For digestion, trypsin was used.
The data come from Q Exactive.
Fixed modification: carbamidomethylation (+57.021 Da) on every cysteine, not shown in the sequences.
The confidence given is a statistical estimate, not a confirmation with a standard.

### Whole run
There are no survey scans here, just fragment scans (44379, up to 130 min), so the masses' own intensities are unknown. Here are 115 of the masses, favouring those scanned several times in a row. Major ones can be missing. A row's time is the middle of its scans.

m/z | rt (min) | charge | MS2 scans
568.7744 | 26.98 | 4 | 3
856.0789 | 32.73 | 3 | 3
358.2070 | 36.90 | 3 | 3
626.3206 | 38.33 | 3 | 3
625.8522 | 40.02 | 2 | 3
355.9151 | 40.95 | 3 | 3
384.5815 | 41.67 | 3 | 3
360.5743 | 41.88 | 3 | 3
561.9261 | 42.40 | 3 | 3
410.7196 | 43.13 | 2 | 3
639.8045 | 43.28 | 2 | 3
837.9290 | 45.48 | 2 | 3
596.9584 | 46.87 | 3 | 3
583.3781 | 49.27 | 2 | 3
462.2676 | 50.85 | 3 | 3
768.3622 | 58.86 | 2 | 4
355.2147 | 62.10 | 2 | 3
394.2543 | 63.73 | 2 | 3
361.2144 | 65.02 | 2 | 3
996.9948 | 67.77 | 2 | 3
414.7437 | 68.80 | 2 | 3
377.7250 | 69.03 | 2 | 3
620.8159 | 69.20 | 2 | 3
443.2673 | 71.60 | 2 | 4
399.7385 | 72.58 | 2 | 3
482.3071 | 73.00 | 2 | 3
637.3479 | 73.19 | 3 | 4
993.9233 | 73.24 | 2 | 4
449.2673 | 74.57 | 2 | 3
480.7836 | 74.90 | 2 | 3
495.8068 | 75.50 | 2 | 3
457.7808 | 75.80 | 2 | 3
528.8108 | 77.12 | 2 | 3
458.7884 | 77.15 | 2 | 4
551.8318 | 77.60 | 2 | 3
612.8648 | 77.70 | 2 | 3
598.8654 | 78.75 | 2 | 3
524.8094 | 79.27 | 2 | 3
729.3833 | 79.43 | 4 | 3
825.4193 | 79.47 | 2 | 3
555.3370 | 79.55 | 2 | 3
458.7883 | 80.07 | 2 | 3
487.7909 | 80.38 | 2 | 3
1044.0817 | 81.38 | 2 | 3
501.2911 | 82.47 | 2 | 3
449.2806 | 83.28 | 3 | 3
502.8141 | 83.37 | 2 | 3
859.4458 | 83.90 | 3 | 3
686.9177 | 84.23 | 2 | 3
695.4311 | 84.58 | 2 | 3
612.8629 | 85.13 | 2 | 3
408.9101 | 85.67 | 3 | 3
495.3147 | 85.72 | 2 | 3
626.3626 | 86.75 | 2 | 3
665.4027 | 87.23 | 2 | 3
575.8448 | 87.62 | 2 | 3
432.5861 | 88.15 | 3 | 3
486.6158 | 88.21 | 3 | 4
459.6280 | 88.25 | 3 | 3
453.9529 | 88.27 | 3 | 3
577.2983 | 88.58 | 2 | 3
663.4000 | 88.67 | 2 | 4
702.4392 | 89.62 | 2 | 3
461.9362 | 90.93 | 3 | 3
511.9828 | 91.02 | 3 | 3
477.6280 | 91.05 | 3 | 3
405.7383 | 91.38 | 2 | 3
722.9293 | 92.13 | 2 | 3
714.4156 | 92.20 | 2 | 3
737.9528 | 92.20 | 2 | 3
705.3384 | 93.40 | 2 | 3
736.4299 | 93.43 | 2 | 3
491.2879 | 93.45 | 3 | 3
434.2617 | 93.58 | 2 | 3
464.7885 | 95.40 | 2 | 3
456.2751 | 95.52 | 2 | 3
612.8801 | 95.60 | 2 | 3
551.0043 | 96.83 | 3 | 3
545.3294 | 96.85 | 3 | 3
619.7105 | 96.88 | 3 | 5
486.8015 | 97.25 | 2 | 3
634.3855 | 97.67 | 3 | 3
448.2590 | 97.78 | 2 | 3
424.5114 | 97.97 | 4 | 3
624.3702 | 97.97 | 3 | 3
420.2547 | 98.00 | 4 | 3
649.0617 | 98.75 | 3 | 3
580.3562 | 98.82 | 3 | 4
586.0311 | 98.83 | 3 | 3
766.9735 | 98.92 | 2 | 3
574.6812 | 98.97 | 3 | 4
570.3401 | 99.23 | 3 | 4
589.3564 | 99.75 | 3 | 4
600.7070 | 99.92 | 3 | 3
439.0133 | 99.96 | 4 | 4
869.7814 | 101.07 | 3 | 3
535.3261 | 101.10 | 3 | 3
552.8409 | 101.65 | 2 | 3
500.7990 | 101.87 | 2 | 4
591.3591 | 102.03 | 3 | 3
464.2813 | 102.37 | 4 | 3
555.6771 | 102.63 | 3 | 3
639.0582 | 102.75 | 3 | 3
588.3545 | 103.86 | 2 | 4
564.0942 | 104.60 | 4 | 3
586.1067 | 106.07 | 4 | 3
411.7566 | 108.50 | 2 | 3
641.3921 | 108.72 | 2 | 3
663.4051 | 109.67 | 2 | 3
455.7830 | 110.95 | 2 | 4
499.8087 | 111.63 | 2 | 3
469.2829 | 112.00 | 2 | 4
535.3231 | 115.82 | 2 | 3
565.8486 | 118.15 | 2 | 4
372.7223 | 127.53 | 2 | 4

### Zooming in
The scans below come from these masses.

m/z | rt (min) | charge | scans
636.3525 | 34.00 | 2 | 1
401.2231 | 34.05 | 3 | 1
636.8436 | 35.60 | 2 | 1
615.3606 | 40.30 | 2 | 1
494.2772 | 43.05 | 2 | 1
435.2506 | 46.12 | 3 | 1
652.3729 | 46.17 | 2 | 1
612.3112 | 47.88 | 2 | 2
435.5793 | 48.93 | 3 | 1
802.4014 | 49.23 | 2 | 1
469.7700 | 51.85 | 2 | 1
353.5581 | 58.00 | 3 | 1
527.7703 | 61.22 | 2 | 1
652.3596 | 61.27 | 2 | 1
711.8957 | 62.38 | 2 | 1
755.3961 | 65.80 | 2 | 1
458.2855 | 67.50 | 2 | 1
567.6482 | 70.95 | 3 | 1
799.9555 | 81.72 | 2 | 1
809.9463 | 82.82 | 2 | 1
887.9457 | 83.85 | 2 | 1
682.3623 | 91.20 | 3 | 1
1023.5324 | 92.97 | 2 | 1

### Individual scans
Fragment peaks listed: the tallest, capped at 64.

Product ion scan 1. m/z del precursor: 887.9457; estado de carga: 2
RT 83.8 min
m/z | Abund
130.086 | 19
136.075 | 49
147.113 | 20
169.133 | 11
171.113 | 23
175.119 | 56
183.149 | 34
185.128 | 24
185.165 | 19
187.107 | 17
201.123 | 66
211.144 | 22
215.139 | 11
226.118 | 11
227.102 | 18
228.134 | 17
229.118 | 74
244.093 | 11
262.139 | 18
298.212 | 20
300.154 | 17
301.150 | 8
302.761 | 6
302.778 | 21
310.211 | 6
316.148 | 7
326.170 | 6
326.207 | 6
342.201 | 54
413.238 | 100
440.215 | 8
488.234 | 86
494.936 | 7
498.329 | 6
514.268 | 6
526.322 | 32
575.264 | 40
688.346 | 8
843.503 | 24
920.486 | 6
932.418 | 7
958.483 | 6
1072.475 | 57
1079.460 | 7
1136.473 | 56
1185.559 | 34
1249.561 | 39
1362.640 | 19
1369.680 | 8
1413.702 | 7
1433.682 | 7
Putative peptide: DIIALLGM(ox)DELSPEDK
Confidence in the match: 99%
Ion assignments:
* 147.11 = y1
* 262.14 = y2
* 488.23 = y4
* 575.26 = y5
* 688.35 = y6
* 932.42 = y8
* 1079.46 = y9
* 1136.47 = y10
* 1249.56 = y11
* 1362.64 = y12
* 1433.68 = y13
* 229.12 = b2
* 342.20 = b3
* 413.24 = b4
* 526.32 = b5
* 958.48 = b9
* 130.09 = y1-NH3
* 1072.48 = y10-CH4SO
* 1185.56 = y11-CH4SO
* 1369.68 = y13-CH4SO
* 201.12 = a2
* 498.33 = a5
* 171.11 = internal-LG
* 185.13 = internal-IA
* 227.10 = internal-PE
* 298.21 = internal-IIA

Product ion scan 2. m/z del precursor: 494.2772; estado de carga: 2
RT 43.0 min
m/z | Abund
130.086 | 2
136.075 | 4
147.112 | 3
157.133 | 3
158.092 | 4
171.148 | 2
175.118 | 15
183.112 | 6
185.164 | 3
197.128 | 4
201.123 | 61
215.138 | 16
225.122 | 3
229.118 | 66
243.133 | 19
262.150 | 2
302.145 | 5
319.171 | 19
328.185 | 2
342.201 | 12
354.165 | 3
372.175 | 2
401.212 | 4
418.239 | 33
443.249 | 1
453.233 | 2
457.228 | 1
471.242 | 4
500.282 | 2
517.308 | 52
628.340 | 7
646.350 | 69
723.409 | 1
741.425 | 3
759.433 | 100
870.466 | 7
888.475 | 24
Putative peptide: VEIEVVGSR
Confidence in the match: 99%
Ion assignments:
* 175.12 = y1
* 262.15 = y2
* 319.17 = y3
* 418.24 = y4
* 517.31 = y5
* 646.35 = y6
* 759.43 = y7
* 888.48 = y8
* 229.12 = b2
* 342.20 = b3
* 471.24 = b4
* 158.09 = y1-NH3
* 302.15 = y3-NH3
* 401.21 = y4-NH3
* 500.28 = y5-NH3
* 628.34 = y6-H2O
* 741.43 = y7-H2O
* 870.47 = y8-H2O
* 453.23 = b4-H2O
* 201.12 = a2
* 443.25 = a4
* 215.14 = internal-EI-CO
* 225.12 = internal-EI-H2O
* 243.13 = internal-EI
* 328.19 = internal-EVV
* 354.17 = internal-EIE-H2O
* 372.18 = internal-EIE

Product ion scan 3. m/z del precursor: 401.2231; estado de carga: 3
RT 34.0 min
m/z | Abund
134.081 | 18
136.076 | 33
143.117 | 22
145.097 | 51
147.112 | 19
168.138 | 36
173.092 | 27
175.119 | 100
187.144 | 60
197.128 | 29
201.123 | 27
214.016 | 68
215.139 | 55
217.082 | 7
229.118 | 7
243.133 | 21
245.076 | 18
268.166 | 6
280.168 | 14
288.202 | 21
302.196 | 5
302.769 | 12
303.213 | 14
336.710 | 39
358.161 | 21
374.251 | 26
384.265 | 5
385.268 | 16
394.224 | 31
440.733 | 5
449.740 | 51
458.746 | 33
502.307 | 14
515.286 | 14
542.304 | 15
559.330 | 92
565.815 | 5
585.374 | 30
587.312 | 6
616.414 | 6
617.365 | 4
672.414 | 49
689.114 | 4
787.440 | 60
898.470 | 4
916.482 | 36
Putative peptide: not identified

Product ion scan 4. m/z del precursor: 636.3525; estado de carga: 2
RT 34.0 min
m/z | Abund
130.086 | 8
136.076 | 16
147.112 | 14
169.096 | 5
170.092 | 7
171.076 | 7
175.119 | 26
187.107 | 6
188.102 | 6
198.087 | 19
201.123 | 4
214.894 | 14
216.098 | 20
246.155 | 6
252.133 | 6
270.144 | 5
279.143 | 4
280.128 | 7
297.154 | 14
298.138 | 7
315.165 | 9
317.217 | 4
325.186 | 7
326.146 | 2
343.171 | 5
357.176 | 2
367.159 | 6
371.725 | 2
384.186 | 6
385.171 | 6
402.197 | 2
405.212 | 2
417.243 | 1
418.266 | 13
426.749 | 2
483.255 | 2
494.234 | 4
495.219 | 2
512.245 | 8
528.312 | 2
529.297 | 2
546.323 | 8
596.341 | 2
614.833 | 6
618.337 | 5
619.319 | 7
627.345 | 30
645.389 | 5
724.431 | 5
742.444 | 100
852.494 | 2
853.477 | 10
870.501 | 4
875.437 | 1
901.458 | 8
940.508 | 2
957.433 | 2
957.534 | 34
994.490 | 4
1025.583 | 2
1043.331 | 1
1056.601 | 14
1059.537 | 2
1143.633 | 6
Putative peptide: QSVSQPVQTGLK
Confidence in the match: 99%
Ion assignments:
* 147.11 = y1
* 317.22 = y3
* 418.27 = y4
* 546.32 = y5
* 645.39 = y6
* 742.44 = y7
* 371.73 = y7 2+
* 870.50 = y8
* 957.53 = y9
* 1056.60 = y10
* 1143.63 = y11
* 216.10 = b2
* 315.17 = b3
* 402.20 = b4
* 130.09 = y1-NH3
* 528.31 = y5-H2O
* 529.30 = y5-NH3
* 724.43 = y7-H2O
* 852.49 = y8-H2O
* 853.48 = y8-NH3
* 426.75 = y8-H2O 2+
* 940.51 = y9-NH3
* 198.09 = b2-H2O
* 297.15 = b3-H2O
* 298.14 = b3-NH3
* 384.19 = b4-H2O
* 385.17 = b4-NH3
* 512.25 = b5-H2O
* 994.49 = b10-H2O
* 188.10 = a2
* 627.35 = parent-H2O 2+
* 169.10 = internal-SV-H2O
* 187.11 = internal-SV
* 325.19 = internal-QPV
* 483.26 = internal-PVQTG
* 596.34 = internal-PVQTGL

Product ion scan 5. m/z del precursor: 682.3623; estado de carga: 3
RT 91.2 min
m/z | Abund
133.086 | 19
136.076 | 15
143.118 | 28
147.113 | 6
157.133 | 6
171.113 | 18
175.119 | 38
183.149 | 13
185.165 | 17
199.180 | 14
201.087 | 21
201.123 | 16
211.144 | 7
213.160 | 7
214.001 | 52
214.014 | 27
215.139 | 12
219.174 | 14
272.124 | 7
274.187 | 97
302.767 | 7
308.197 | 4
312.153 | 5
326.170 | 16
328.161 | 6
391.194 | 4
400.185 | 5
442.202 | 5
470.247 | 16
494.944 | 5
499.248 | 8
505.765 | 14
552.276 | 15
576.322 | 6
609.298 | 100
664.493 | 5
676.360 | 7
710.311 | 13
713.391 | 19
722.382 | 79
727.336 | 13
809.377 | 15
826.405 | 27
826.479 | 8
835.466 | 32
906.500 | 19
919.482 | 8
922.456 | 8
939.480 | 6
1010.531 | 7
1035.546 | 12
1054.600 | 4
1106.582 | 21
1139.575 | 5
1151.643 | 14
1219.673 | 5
Putative peptide: AVDNVNNVIAEAIIGYDVR
Confidence in the match: 99%
Ion assignments:
* 175.12 = y1
* 274.19 = y2
* 552.28 = y4
* 609.30 = y5
* 722.38 = y6
* 835.47 = y7
* 906.50 = y8
* 1035.55 = y9
* 1106.58 = y10
* 1219.67 = y11
* 171.11 = b2
* 400.19 = b4
* 499.25 = b5
* 727.34 = b7
* 826.41 = b8
* 939.48 = b9
* 1010.53 = b10
* 1139.58 = b11
* 710.31 = b7-NH3
* 809.38 = b8-NH3
* 922.46 = b9-NH3
* 143.12 = a2
* 676.36 = parent-H2O 3+
* 185.17 = internal-VI-CO
* 201.09 = internal-AE
* 213.16 = internal-VI
* 272.12 = internal-AEA
* 328.16 = internal-NVN
* 442.20 = internal-NVNN
* 136.08 = Imm-Y

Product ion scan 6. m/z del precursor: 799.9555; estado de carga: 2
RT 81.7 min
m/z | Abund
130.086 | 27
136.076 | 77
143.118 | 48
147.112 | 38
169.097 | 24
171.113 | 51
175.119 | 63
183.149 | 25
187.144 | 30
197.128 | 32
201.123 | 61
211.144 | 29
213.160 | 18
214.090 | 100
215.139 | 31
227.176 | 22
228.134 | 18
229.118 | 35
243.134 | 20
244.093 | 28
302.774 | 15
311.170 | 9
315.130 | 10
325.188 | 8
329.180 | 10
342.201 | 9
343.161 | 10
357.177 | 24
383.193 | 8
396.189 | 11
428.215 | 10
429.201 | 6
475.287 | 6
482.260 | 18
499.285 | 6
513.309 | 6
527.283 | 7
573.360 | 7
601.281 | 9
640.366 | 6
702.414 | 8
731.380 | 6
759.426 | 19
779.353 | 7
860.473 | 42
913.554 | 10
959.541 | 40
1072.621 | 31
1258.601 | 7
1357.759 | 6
Putative peptide: VAAGDLLVTADLEAIK
Confidence in the match: 98%
Ion assignments:
* 147.11 = y1
* 573.36 = y5
* 759.43 = y7
* 860.47 = y8
* 959.54 = y9
* 1072.62 = y10
* 1357.76 = y13
* 171.11 = b2
* 527.28 = b6
* 640.37 = b7
* 130.09 = y1-NH3
* 396.19 = b5-H2O
* 143.12 = a2
* 499.29 = a6
* 244.09 = internal-AGD
* 315.13 = internal-AAGD
* 342.20 = internal-DLL
* 357.18 = internal-AGDL
* 429.20 = internal-ADLE

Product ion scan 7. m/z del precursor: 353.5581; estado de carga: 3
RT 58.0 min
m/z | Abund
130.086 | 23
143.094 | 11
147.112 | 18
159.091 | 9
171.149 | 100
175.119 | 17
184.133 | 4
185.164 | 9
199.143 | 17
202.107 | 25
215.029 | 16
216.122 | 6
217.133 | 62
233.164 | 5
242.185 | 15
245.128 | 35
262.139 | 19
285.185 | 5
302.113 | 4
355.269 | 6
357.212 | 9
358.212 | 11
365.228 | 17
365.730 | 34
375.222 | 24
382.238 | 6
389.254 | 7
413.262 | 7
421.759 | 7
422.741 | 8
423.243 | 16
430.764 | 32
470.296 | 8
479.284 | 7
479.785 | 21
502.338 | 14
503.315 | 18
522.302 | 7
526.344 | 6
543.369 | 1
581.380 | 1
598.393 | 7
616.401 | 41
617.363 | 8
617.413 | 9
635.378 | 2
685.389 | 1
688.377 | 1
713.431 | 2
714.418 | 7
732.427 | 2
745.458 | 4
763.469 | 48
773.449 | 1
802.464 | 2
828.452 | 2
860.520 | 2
Putative peptide: VVPFLKIDK
Confidence in the match: 99%
Ion assignments:
* 147.11 = y1
* 262.14 = y2
* 375.22 = y3
* 503.32 = y4
* 616.40 = y5
* 763.47 = y6
* 382.24 = y6 2+
* 860.52 = y7
* 430.76 = y7 2+
* 199.14 = b2
* 130.09 = y1-NH3
* 357.21 = y3-H2O
* 598.39 = y5-H2O
* 745.46 = y6-H2O
* 421.76 = y7-H2O 2+
* 171.15 = a2
* 217.13 = internal-PF-CO
* 242.19 = internal-LK
* 245.13 = internal-PF
* 355.27 = internal-LKI
* 358.21 = internal-PFL
* 389.25 = internal-FLK
* 470.30 = internal-LKID
* 502.34 = internal-FLKI
* 714.42 = internal-PFLKID

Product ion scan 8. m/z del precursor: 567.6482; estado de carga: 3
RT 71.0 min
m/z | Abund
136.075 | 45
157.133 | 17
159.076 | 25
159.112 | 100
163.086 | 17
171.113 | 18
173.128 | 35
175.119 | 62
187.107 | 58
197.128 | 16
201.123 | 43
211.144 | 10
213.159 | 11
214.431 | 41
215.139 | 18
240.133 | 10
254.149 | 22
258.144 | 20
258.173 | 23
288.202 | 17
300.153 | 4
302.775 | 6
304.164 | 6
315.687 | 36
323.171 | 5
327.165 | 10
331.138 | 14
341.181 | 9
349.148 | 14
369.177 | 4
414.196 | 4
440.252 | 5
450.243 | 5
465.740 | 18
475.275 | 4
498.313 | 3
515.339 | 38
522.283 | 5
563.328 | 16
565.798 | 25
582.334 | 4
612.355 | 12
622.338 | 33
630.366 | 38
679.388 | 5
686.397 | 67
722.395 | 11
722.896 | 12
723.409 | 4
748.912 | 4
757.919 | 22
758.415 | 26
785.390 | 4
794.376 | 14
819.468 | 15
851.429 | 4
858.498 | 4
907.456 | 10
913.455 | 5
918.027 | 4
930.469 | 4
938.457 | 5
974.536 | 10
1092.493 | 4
Putative peptide: SVASLLSLGAGN(deam)N(deam)ARLR
Confidence in the match: 99%
Ion assignments:
* 175.12 = y1
* 288.20 = y2
* 515.34 = y4
* 258.17 = y4 2+
* 630.37 = y5
* 315.69 = y5 2+
* 930.47 = y9
* 465.74 = y9 2+
* 522.28 = y10 2+
* 565.80 = y11 2+
* 622.34 = y12 2+
* 722.40 = y14 2+
* 757.92 = y15 2+
* 187.11 = b2
* 258.14 = b3
* 498.31 = y4-NH3
* 785.39 = y7-NH3
* 913.46 = y9-NH3
* 748.91 = y15-H2O 2+
* 240.13 = b3-H2O
* 327.17 = b4-H2O
* 440.25 = b5-H2O
* 159.11 = a2
* 159.08 = internal-AS
* 171.11 = internal-VA
* 173.13 = internal-SL-CO
* 201.12 = internal-SL
* 722.90 = y14 2+ isotope
* 758.42 = y15 2+ isotope

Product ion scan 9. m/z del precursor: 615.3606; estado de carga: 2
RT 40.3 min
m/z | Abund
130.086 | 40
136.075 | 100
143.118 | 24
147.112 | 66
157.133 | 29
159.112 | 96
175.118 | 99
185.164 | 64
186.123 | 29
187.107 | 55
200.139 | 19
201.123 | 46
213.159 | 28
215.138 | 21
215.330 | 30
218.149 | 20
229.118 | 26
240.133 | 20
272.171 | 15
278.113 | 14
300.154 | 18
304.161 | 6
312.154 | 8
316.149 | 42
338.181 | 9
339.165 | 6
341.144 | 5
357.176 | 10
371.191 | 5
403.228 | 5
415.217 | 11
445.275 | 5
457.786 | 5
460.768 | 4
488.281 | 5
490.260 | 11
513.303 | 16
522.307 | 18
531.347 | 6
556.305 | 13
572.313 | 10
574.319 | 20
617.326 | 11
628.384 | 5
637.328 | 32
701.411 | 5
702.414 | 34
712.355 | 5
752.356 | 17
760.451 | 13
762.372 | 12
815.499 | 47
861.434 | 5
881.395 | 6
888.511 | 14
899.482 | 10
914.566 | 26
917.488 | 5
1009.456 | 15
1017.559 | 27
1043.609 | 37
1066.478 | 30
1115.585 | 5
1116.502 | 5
Putative peptide: SVEVLKENLAK
Confidence in the match: 99%
Ion assignments:
* 147.11 = y1
* 218.15 = y2
* 445.28 = y4
* 574.32 = y5
* 702.41 = y6
* 815.50 = y7
* 914.57 = y8
* 457.79 = y8 2+
* 1043.61 = y9
* 522.31 = y9 2+
* 187.11 = b2
* 316.15 = b3
* 415.22 = b4
* 899.48 = b8
* 130.09 = y1-NH3
* 200.14 = y2-H2O
* 201.12 = y2-NH3
* 556.31 = y5-H2O
* 513.30 = y9-H2O 2+
* 159.11 = a2
* 185.16 = internal-VL-CO
* 213.16 = internal-VL
* 229.12 = internal-VE
* 339.17 = internal-ENL-H2O
* 357.18 = internal-ENL

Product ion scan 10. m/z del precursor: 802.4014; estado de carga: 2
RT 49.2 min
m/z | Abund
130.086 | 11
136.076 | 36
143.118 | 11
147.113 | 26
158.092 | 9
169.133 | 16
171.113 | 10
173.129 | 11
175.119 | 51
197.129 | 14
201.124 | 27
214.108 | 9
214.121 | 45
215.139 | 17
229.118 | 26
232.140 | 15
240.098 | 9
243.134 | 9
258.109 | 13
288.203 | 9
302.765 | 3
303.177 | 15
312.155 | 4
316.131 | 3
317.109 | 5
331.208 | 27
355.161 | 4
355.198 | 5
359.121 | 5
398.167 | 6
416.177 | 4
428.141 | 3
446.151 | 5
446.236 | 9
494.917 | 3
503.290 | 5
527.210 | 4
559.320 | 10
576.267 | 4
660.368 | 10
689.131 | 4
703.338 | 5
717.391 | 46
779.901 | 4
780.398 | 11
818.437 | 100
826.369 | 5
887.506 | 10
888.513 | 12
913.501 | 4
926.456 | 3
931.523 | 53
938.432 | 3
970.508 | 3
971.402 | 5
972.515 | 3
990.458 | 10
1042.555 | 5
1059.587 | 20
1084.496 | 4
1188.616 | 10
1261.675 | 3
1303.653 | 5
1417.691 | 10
Putative peptide: VSGGN(deam)EQITGTLDVGR
Confidence in the match: 99%
Ion assignments:
* 175.12 = y1
* 232.14 = y2
* 331.21 = y3
* 446.24 = y4
* 559.32 = y5
* 660.37 = y6
* 717.39 = y7
* 818.44 = y8
* 931.52 = y9
* 1059.59 = y10
* 1188.62 = y11
* 1303.65 = y12
* 1417.69 = y14
* 416.18 = b5
* 158.09 = y1-NH3
* 1042.56 = y10-NH3
* 398.17 = b5-H2O
* 527.21 = b6-H2O
* 197.13 = internal-IT-H2O
* 201.12 = internal-LD-CO
* 215.14 = internal-IT
* 229.12 = internal-LD
* 240.10 = internal-EQ-H2O
* 258.11 = internal-EQ
* 317.11 = internal-SGGN(deam)
* 359.12 = internal-GGN(deam)E

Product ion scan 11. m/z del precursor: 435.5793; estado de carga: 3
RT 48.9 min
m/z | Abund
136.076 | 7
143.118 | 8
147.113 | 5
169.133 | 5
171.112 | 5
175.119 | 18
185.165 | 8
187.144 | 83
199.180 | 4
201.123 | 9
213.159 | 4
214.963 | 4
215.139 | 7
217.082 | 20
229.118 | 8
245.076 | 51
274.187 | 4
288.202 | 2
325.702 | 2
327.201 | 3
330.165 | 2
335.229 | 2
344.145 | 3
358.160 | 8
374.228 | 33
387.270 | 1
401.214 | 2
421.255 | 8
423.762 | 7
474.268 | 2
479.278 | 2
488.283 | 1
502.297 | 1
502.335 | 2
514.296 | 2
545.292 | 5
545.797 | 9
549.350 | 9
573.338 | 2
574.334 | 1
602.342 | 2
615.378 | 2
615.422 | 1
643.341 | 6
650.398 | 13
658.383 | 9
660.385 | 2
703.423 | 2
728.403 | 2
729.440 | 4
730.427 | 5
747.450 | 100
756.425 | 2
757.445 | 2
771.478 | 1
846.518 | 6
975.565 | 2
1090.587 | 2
Putative peptide: TLN(deam)EVPTKFVR
Confidence in the match: 99%
Ion assignments:
* 175.12 = y1
* 274.19 = y2
* 421.26 = y3
* 549.35 = y4
* 650.40 = y5
* 325.70 = y5 2+
* 747.45 = y6
* 374.23 = y6 2+
* 846.52 = y7
* 423.76 = y7 2+
* 975.57 = y8
* 488.28 = y8 2+
* 1090.59 = y9
* 545.80 = y9 2+
* 602.34 = y10 2+
* 215.14 = b2
* 330.17 = b3
* 729.44 = y6-H2O
* 730.43 = y6-NH3
* 479.28 = y8-H2O 2+
* 187.14 = a2
* 201.12 = internal-LN(deam)-CO
* 217.08 = internal-N(deam)E-CO
* 229.12 = internal-LN(deam)
* 245.08 = internal-N(deam)E
* 327.20 = internal-PTK
* 344.15 = internal-N(deam)EV
* 358.16 = internal-LN(deam)E
* 474.27 = internal-PTKF
* 573.34 = internal-PTKFV

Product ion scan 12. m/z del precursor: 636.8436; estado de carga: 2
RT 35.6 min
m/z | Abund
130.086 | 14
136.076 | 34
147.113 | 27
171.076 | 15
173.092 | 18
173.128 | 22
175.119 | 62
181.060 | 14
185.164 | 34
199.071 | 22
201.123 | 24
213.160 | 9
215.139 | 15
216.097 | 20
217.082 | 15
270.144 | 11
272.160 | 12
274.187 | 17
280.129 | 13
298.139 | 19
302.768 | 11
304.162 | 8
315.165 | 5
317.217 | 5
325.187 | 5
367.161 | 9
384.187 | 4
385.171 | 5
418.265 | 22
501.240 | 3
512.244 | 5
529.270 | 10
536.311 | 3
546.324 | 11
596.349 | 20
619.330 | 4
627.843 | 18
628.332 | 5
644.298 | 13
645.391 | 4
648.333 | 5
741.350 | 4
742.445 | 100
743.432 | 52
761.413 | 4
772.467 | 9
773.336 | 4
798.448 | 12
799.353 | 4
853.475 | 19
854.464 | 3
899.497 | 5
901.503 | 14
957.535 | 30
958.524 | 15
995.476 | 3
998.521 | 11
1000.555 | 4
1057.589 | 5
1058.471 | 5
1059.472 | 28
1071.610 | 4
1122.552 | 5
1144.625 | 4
Against scan 4, this peptide measures about 0.98 Da heavier. The peaks in common include scan 4's b2, b3, y1, y3, y4, y5, y6 and y7. Moved by the same mass: that scan's y9 to 958.52, y10 to 1057.59, y11 to 1144.63.
Putative peptide: QSVSQ(deam)PVQTGLK
Confidence in the match: 55%
Not ruled out: other (45%)
Ion assignments:
* 147.11 = y1
* 317.22 = y3
* 418.27 = y4
* 546.32 = y5
* 645.39 = y6
* 742.45 = y7
* 958.52 = y9
* 1057.59 = y10
* 1144.63 = y11
* 216.10 = b2
* 315.17 = b3
* 130.09 = y1-NH3
* 853.48 = y8-H2O
* 854.46 = y8-NH3
* 199.07 = b2-NH3
* 298.14 = b3-NH3
* 384.19 = b4-H2O
* 385.17 = b4-NH3
* 995.48 = b10-H2O
* 627.84 = parent-H2O 2+
* 628.33 = parent-NH3 2+
* 272.16 = internal-TGL
* 325.19 = internal-PVQ

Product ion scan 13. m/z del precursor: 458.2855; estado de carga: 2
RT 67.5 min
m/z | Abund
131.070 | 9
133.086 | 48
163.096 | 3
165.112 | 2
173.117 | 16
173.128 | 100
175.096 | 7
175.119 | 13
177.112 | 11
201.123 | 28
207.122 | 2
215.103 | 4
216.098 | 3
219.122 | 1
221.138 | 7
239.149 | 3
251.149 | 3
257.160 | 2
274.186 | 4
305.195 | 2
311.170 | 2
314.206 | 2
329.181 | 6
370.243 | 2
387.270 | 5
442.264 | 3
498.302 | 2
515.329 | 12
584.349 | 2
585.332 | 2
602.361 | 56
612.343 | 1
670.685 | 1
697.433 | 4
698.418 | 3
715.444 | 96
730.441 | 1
Putative peptide: SILSQLVR
Confidence in the match: 99%
Ion assignments:
* 175.12 = y1
* 274.19 = y2
* 387.27 = y3
* 515.33 = y4
* 602.36 = y5
* 715.44 = y6
* 201.12 = b2
* 314.21 = b3
* 257.16 = y2-NH3
* 370.24 = y3-NH3
* 498.30 = y4-NH3
* 584.35 = y5-H2O
* 585.33 = y5-NH3
* 697.43 = y6-H2O
* 698.42 = y6-NH3
* 173.13 = a2
* 216.10 = internal-SQ
* 311.17 = internal-LSQ-H2O
* 329.18 = internal-LSQ
* 442.26 = internal-ILSQ

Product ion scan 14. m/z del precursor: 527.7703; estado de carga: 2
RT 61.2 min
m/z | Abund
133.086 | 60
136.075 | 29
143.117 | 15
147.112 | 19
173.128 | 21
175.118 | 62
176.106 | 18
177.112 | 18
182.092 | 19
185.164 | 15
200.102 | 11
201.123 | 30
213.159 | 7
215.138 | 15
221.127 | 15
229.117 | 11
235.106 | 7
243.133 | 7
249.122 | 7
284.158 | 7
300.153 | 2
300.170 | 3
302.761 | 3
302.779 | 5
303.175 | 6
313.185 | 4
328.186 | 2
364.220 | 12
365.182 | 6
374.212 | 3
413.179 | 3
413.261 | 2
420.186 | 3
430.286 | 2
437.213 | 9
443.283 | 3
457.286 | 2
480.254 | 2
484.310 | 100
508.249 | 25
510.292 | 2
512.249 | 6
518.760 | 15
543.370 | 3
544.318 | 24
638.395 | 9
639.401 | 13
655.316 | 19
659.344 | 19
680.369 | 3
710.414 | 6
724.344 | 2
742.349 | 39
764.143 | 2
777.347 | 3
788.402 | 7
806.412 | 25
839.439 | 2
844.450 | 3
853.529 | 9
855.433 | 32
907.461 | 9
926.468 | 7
Putative peptide: QALSFAFDR
Confidence in the match: 99%
Ion assignments:
* 175.12 = y1
* 437.21 = y3
* 508.25 = y4
* 655.32 = y5
* 742.35 = y6
* 855.43 = y7
* 926.47 = y8
* 200.10 = b2
* 313.19 = b3
* 420.19 = y3-NH3
* 724.34 = y6-H2O
* 182.09 = b2-H2O
* 518.76 = parent-H2O 2+

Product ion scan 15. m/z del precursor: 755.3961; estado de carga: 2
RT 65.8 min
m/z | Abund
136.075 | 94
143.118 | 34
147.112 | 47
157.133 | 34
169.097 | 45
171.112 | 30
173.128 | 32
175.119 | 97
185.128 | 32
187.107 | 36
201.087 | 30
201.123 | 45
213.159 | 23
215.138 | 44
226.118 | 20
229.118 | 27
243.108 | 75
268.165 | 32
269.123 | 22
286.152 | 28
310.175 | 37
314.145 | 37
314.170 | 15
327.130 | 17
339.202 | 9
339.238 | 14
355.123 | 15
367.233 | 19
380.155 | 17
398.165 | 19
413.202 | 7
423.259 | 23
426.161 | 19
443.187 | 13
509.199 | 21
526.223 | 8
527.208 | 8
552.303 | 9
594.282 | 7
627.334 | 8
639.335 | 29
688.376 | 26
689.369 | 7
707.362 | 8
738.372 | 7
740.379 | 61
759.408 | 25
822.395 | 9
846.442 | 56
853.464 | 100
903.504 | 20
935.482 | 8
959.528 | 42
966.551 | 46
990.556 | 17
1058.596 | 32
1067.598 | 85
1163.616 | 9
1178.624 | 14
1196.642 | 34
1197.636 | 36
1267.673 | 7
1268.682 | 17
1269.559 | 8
Putative peptide: AGNAETILTSELYK
Confidence in the match: 99%
Ion assignments:
* 147.11 = y1
* 310.18 = y2
* 423.26 = y3
* 552.30 = y4
* 639.34 = y5
* 740.38 = y6
* 853.46 = y7
* 966.55 = y8
* 1067.60 = y9
* 1196.64 = y10
* 1267.67 = y11
* 243.11 = b3
* 314.15 = b4
* 443.19 = b5
* 1178.62 = y10-H2O
* 426.16 = b5-NH3
* 526.22 = b6-H2O
* 527.21 = b6-NH3
* 286.15 = a4
* 201.09 = internal-AE
* 215.14 = internal-TI
* 136.08 = Imm-Y
* 1197.64 = y10 isotope

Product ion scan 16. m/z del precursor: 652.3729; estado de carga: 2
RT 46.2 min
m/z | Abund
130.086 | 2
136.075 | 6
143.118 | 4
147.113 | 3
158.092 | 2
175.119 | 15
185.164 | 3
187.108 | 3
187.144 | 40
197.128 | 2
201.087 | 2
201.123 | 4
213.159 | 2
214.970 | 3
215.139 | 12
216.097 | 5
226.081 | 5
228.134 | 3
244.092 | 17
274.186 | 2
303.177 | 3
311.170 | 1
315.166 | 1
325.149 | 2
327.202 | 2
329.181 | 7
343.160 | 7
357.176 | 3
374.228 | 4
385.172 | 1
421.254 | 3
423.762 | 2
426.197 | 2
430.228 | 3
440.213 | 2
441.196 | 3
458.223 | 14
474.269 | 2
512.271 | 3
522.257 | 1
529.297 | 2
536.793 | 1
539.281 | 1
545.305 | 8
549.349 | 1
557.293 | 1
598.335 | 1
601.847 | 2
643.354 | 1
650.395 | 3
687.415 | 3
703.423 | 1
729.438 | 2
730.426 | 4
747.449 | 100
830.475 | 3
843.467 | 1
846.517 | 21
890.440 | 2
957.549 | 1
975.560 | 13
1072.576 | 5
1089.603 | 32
Relative to scan 11, this peptide measures about 0.98 Da lighter. Shared peaks include that scan's y3, y4, y5, y6, y6 2+, y7, y7 2+ and y8. Shifted by that mass, divided by the ion's charge: scan 11's b3 to 329.18, y9 to 1089.60, y9 2+ to 545.31, y10 2+ to 601.85.
Putative peptide: TLNEVPTKFVR
Confidence in the match: 99%
Ion assignments:
* 175.12 = y1
* 274.19 = y2
* 421.25 = y3
* 549.35 = y4
* 650.40 = y5
* 747.45 = y6
* 374.23 = y6 2+
* 846.52 = y7
* 423.76 = y7 2+
* 975.56 = y8
* 1089.60 = y9
* 545.31 = y9 2+
* 601.85 = y10 2+
* 215.14 = b2
* 329.18 = b3
* 458.22 = b4
* 557.29 = b5
* 158.09 = y1-NH3
* 729.44 = y6-H2O
* 730.43 = y6-NH3
* 957.55 = y8-H2O
* 1072.58 = y9-NH3
* 536.79 = y9-NH3 2+
* 197.13 = b2-H2O
* 311.17 = b3-H2O
* 440.21 = b4-H2O
* 441.20 = b4-NH3
* 539.28 = b5-H2O
* 187.14 = a2
* 430.23 = a4
* 529.30 = a5
* 216.10 = internal-NE-CO
* 226.08 = internal-NE-H2O
* 228.13 = internal-LN
* 244.09 = internal-NE
* 325.15 = internal-NEV-H2O
* 327.20 = internal-PTK
* 343.16 = internal-NEV
* 357.18 = internal-LNE
* 474.27 = internal-PTKF

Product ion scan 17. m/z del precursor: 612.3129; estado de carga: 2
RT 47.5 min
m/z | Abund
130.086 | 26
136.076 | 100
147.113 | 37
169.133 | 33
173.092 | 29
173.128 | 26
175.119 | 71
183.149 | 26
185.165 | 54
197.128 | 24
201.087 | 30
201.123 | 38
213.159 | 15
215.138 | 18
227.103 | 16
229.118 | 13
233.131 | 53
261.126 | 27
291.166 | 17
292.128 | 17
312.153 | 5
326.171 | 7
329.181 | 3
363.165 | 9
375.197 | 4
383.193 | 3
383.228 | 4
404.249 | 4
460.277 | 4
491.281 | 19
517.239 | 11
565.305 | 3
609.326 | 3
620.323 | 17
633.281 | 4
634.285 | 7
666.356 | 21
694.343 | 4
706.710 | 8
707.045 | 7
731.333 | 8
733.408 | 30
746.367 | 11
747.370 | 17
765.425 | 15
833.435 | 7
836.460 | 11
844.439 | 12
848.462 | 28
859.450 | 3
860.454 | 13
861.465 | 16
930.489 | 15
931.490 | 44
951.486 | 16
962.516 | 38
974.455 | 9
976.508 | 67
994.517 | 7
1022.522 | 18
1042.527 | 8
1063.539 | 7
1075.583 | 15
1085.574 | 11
Putative peptide: YQALLEEAER isolated at M+2
Confidence in the match: 75%
Not ruled out: other (25%)
Ion assignments:
* 175.12 = y1
* 375.20 = y3
* 633.28 = y5
* 746.37 = y6
* 859.45 = y7
* 930.49 = y8
* 292.13 = b2
* 363.17 = b3
* 136.08 = Imm-Y
* 634.29 = y5 isotope
* 747.37 = y6 isotope
* 860.45 = y7 isotope
* 861.47 = y7 2nd isotope
* 931.49 = y8 isotope

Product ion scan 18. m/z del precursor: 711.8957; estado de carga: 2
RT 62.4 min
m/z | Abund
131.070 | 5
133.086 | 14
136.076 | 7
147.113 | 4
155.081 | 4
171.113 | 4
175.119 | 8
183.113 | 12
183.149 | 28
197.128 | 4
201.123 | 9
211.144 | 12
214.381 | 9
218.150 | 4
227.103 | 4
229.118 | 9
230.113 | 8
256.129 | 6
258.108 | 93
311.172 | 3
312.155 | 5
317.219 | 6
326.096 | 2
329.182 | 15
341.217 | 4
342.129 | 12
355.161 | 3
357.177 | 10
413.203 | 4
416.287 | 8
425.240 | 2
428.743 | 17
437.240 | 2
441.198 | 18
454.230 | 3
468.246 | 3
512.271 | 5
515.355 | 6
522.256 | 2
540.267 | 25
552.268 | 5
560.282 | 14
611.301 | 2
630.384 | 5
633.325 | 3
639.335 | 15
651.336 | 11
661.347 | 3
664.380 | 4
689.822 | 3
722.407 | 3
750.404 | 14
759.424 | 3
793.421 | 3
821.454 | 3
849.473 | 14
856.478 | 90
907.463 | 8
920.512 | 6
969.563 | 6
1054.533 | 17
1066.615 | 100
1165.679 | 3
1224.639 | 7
Putative peptide: GAEVPIPEDVVVAK
Confidence in the match: 99%
Ion assignments:
* 147.11 = y1
* 218.15 = y2
* 317.22 = y3
* 416.29 = y4
* 515.36 = y5
* 630.38 = y6
* 759.42 = y7
* 856.48 = y8
* 428.74 = y8 2+
* 969.56 = y9
* 1066.62 = y10
* 1165.68 = y11
* 258.11 = b3
* 357.18 = b4
* 454.23 = b5
* 201.12 = y2-NH3
* 230.11 = a3
* 329.18 = a4
* 171.11 = internal-VA
* 183.15 = internal-PI-CO
* 197.13 = internal-VP
* 211.14 = internal-PI
* 227.10 = internal-PE
* 229.12 = internal-EV
* 342.13 = internal-PED
* 437.24 = internal-PIPE
* 441.20 = internal-PEDV
* 540.27 = internal-PEDVV
* 552.27 = internal-PIPED
* 639.34 = internal-PEDVVV
* 651.34 = internal-PIPEDV

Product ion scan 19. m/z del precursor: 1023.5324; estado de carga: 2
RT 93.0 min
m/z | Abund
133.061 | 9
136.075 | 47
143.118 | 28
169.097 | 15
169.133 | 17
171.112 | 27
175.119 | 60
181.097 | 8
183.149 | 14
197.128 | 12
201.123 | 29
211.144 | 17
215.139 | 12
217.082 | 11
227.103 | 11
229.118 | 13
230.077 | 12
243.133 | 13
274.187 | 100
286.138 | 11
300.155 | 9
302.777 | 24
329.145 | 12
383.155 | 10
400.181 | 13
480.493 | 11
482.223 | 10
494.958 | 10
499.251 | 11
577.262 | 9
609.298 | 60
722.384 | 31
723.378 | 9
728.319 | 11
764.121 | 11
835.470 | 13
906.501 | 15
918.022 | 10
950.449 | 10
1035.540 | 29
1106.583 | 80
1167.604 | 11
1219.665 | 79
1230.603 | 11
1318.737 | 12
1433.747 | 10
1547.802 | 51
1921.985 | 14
Relative to scan 5, the neutral mass is about 0.99 Da heavier. Shared peaks include scan 5's y2, y5, y6, y7, y8, y9, y10 and y11. Shifted by that mass: that scan's b7 to 728.32.
Putative peptide: AVDNVNN(deam)VIAEAIIGYDVR
Confidence in the match: 90%
Not ruled out: AVDNVN(deam)NVIAEAIIGYDVR (10%)
Ion assignments for the leading candidate:
* 175.12 = y1
* 274.19 = y2
* 609.30 = y5
* 722.38 = y6
* 835.47 = y7
* 906.50 = y8
* 1035.54 = y9
* 1106.58 = y10
* 1219.67 = y11
* 1318.74 = y12
* 1433.75 = y13
* 1547.80 = y14
* 171.11 = b2
* 286.14 = b3
* 400.18 = b4
* 499.25 = b5
* 728.32 = b7
* 383.16 = b4-NH3
* 482.22 = b5-NH3
* 143.12 = a2
* 230.08 = internal-DN
* 329.15 = internal-VDN
* 136.08 = Imm-Y

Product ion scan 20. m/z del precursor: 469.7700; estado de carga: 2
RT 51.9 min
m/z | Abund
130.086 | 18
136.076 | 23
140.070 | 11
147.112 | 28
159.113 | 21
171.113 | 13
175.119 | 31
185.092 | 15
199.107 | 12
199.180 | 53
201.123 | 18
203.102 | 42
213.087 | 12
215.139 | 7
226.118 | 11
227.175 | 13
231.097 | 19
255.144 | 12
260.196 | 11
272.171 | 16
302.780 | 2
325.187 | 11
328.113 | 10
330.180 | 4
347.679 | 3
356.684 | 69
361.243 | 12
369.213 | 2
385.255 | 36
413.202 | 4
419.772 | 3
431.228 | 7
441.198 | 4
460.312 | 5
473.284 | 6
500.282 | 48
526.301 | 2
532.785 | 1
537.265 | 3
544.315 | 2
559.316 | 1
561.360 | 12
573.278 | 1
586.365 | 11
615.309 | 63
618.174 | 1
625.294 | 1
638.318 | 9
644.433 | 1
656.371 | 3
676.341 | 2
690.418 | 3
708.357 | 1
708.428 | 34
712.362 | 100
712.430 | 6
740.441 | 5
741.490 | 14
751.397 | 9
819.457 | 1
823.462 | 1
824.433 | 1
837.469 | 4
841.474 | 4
Putative peptide: LLPDDLPR
Confidence in the match: 99%
Ion assignments:
* 175.12 = y1
* 272.17 = y2
* 385.26 = y3
* 500.28 = y4
* 615.31 = y5
* 712.36 = y6
* 356.68 = y6 2+
* 227.18 = b2
* 255.14 = y2-NH3
* 347.68 = y6-H2O 2+
* 199.18 = a2
* 185.09 = internal-PD-CO
* 213.09 = internal-PD
* 328.11 = internal-PDD
* 441.20 = internal-LPDD

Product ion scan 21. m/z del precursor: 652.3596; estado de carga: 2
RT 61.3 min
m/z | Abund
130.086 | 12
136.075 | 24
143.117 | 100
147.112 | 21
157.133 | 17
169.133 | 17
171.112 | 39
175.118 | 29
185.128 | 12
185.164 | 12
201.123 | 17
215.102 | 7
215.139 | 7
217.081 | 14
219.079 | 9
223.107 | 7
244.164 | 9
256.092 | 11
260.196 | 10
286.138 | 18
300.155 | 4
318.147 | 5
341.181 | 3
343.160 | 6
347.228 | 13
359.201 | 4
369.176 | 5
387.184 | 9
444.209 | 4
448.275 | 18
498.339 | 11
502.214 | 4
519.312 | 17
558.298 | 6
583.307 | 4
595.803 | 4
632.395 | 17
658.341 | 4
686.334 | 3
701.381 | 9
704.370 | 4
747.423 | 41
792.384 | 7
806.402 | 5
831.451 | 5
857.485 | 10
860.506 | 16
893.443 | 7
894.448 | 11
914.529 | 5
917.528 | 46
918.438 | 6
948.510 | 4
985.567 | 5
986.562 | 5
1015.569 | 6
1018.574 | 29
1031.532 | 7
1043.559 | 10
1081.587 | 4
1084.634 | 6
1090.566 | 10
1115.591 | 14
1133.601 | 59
Putative peptide: AVDTGIN(deam)LATSLK
Confidence in the match: 99%
Ion assignments:
* 147.11 = y1
* 260.20 = y2
* 347.23 = y3
* 448.28 = y4
* 519.31 = y5
* 632.40 = y6
* 747.42 = y7
* 860.51 = y8
* 917.53 = y9
* 1018.57 = y10
* 1133.60 = y11
* 171.11 = b2
* 286.14 = b3
* 387.18 = b4
* 444.21 = b5
* 130.09 = y1-NH3
* 1115.59 = y11-H2O
* 558.30 = y11-H2O 2+
* 369.18 = b4-H2O
* 143.12 = a2
* 157.13 = internal-LA-CO
* 185.13 = internal-LA
* 201.12 = internal-SL
* 215.10 = internal-VD
* 217.08 = internal-DT
* 300.16 = internal-N(deam)LA

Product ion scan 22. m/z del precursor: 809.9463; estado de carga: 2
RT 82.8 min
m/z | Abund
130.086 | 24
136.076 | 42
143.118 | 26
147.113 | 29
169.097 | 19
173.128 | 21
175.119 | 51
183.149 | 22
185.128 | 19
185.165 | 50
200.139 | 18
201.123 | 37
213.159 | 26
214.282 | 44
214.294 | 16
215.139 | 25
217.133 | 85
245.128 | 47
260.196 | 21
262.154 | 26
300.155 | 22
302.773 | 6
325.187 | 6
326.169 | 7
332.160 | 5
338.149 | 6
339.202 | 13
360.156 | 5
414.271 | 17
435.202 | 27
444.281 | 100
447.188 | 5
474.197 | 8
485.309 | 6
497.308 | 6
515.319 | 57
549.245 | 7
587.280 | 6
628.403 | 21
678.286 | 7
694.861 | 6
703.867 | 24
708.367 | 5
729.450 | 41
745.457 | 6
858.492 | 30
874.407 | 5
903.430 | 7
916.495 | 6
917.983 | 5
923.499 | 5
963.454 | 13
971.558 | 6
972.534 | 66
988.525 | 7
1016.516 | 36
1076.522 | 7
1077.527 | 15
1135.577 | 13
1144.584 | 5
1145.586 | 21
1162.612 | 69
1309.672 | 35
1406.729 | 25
Putative peptide: VLPFW(kyn)NETIAPSIK
Confidence in the match: 90%
Ion assignments:
* 147.11 = y1
* 260.20 = y2
* 444.28 = y4
* 515.32 = y5
* 628.40 = y6
* 729.45 = y7
* 858.49 = y8
* 972.53 = y9
* 1162.61 = y10
* 1309.67 = y11
* 1406.73 = y12
* 703.87 = y12 2+
* 213.16 = b2
* 130.09 = y1-NH3
* 497.31 = y5-H2O
* 1145.59 = y10-NH3
* 694.86 = y12-H2O 2+
* 185.17 = a2
* 169.10 = internal-AP
* 173.13 = internal-SI-CO
* 185.13 = internal-IA
* 201.12 = internal-SI
* 215.14 = internal-TI
* 217.13 = internal-PF-CO
* 245.13 = internal-PF
* 338.15 = internal-FW(kyn)
* 435.20 = internal-PFW(kyn)
* 549.25 = internal-PFW(kyn)N
* 678.29 = internal-PFW(kyn)NE

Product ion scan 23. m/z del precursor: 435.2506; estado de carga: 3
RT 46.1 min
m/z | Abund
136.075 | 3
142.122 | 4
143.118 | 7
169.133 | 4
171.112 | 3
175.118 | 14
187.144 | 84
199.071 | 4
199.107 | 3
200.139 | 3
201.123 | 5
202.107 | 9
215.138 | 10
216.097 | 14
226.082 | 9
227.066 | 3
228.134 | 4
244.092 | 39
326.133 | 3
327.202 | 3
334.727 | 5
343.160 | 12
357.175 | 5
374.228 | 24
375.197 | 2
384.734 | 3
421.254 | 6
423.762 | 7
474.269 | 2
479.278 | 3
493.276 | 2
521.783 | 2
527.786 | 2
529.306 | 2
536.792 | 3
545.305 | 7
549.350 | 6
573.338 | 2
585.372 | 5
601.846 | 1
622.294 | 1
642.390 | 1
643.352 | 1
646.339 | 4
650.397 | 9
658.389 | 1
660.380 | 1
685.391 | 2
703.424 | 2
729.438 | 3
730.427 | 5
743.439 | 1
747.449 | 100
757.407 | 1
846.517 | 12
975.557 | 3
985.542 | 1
Same neutral mass as scan 16, at another charge and at about the same time. Shared peaks include scan 16's y5, y6, y6 2+, y7, y7 2+, y8, y9 2+ and y10 2+.
Putative peptide: TLNEVPTKFVR
Confidence in the match: 99%
Ion assignments:
* 175.12 = y1
* 421.25 = y3
* 549.35 = y4
* 650.40 = y5
* 747.45 = y6
* 374.23 = y6 2+
* 846.52 = y7
* 423.76 = y7 2+
* 975.56 = y8
* 545.31 = y9 2+
* 601.85 = y10 2+
* 215.14 = b2
* 729.44 = y6-H2O
* 730.43 = y6-NH3
* 479.28 = y8-H2O 2+
* 536.79 = y9-NH3 2+
* 187.14 = a2
* 171.11 = internal-PT-CO
* 199.11 = internal-PT
* 200.14 = internal-LN-CO
* 216.10 = internal-NE-CO
* 226.08 = internal-NE-H2O
* 228.13 = internal-LN
* 244.09 = internal-NE
* 327.20 = internal-PTK
* 343.16 = internal-NEV
* 357.18 = internal-LNE
* 474.27 = internal-PTKF
* 573.34 = internal-PTKFV

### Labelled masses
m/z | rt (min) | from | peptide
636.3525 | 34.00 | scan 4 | QSVSQPVQTGLK
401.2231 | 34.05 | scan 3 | no label
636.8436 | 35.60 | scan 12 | QSVSQ(deam)PVQTGLK (uncertain)
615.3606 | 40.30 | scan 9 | SVEVLKENLAK
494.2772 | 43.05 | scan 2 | VEIEVVGSR
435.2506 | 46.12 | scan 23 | TLNEVPTKFVR
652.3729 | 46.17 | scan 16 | TLNEVPTKFVR
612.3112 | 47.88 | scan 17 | YQALLEEAER isolated at M+2 (uncertain)
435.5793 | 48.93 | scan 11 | TLN(deam)EVPTKFVR
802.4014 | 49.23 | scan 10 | VSGGN(deam)EQITGTLDVGR
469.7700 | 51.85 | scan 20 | LLPDDLPR
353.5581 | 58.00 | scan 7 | VVPFLKIDK
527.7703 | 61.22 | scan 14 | QALSFAFDR
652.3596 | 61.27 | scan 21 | AVDTGIN(deam)LATSLK
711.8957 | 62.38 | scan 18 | GAEVPIPEDVVVAK
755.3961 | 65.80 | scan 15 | AGNAETILTSELYK
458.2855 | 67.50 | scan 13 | SILSQLVR
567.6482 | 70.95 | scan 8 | SVASLLSLGAGN(deam)N(deam)ARLR
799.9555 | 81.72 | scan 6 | VAAGDLLVTADLEAIK
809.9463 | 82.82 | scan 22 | VLPFW(kyn)NETIAPSIK
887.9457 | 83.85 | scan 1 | DIIALLGM(ox)DELSPEDK
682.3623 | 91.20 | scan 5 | AVDNVNNVIAEAIIGYDVR
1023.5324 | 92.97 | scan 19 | AVDNVNN(deam)VIAEAIIGYDVR (site uncertain)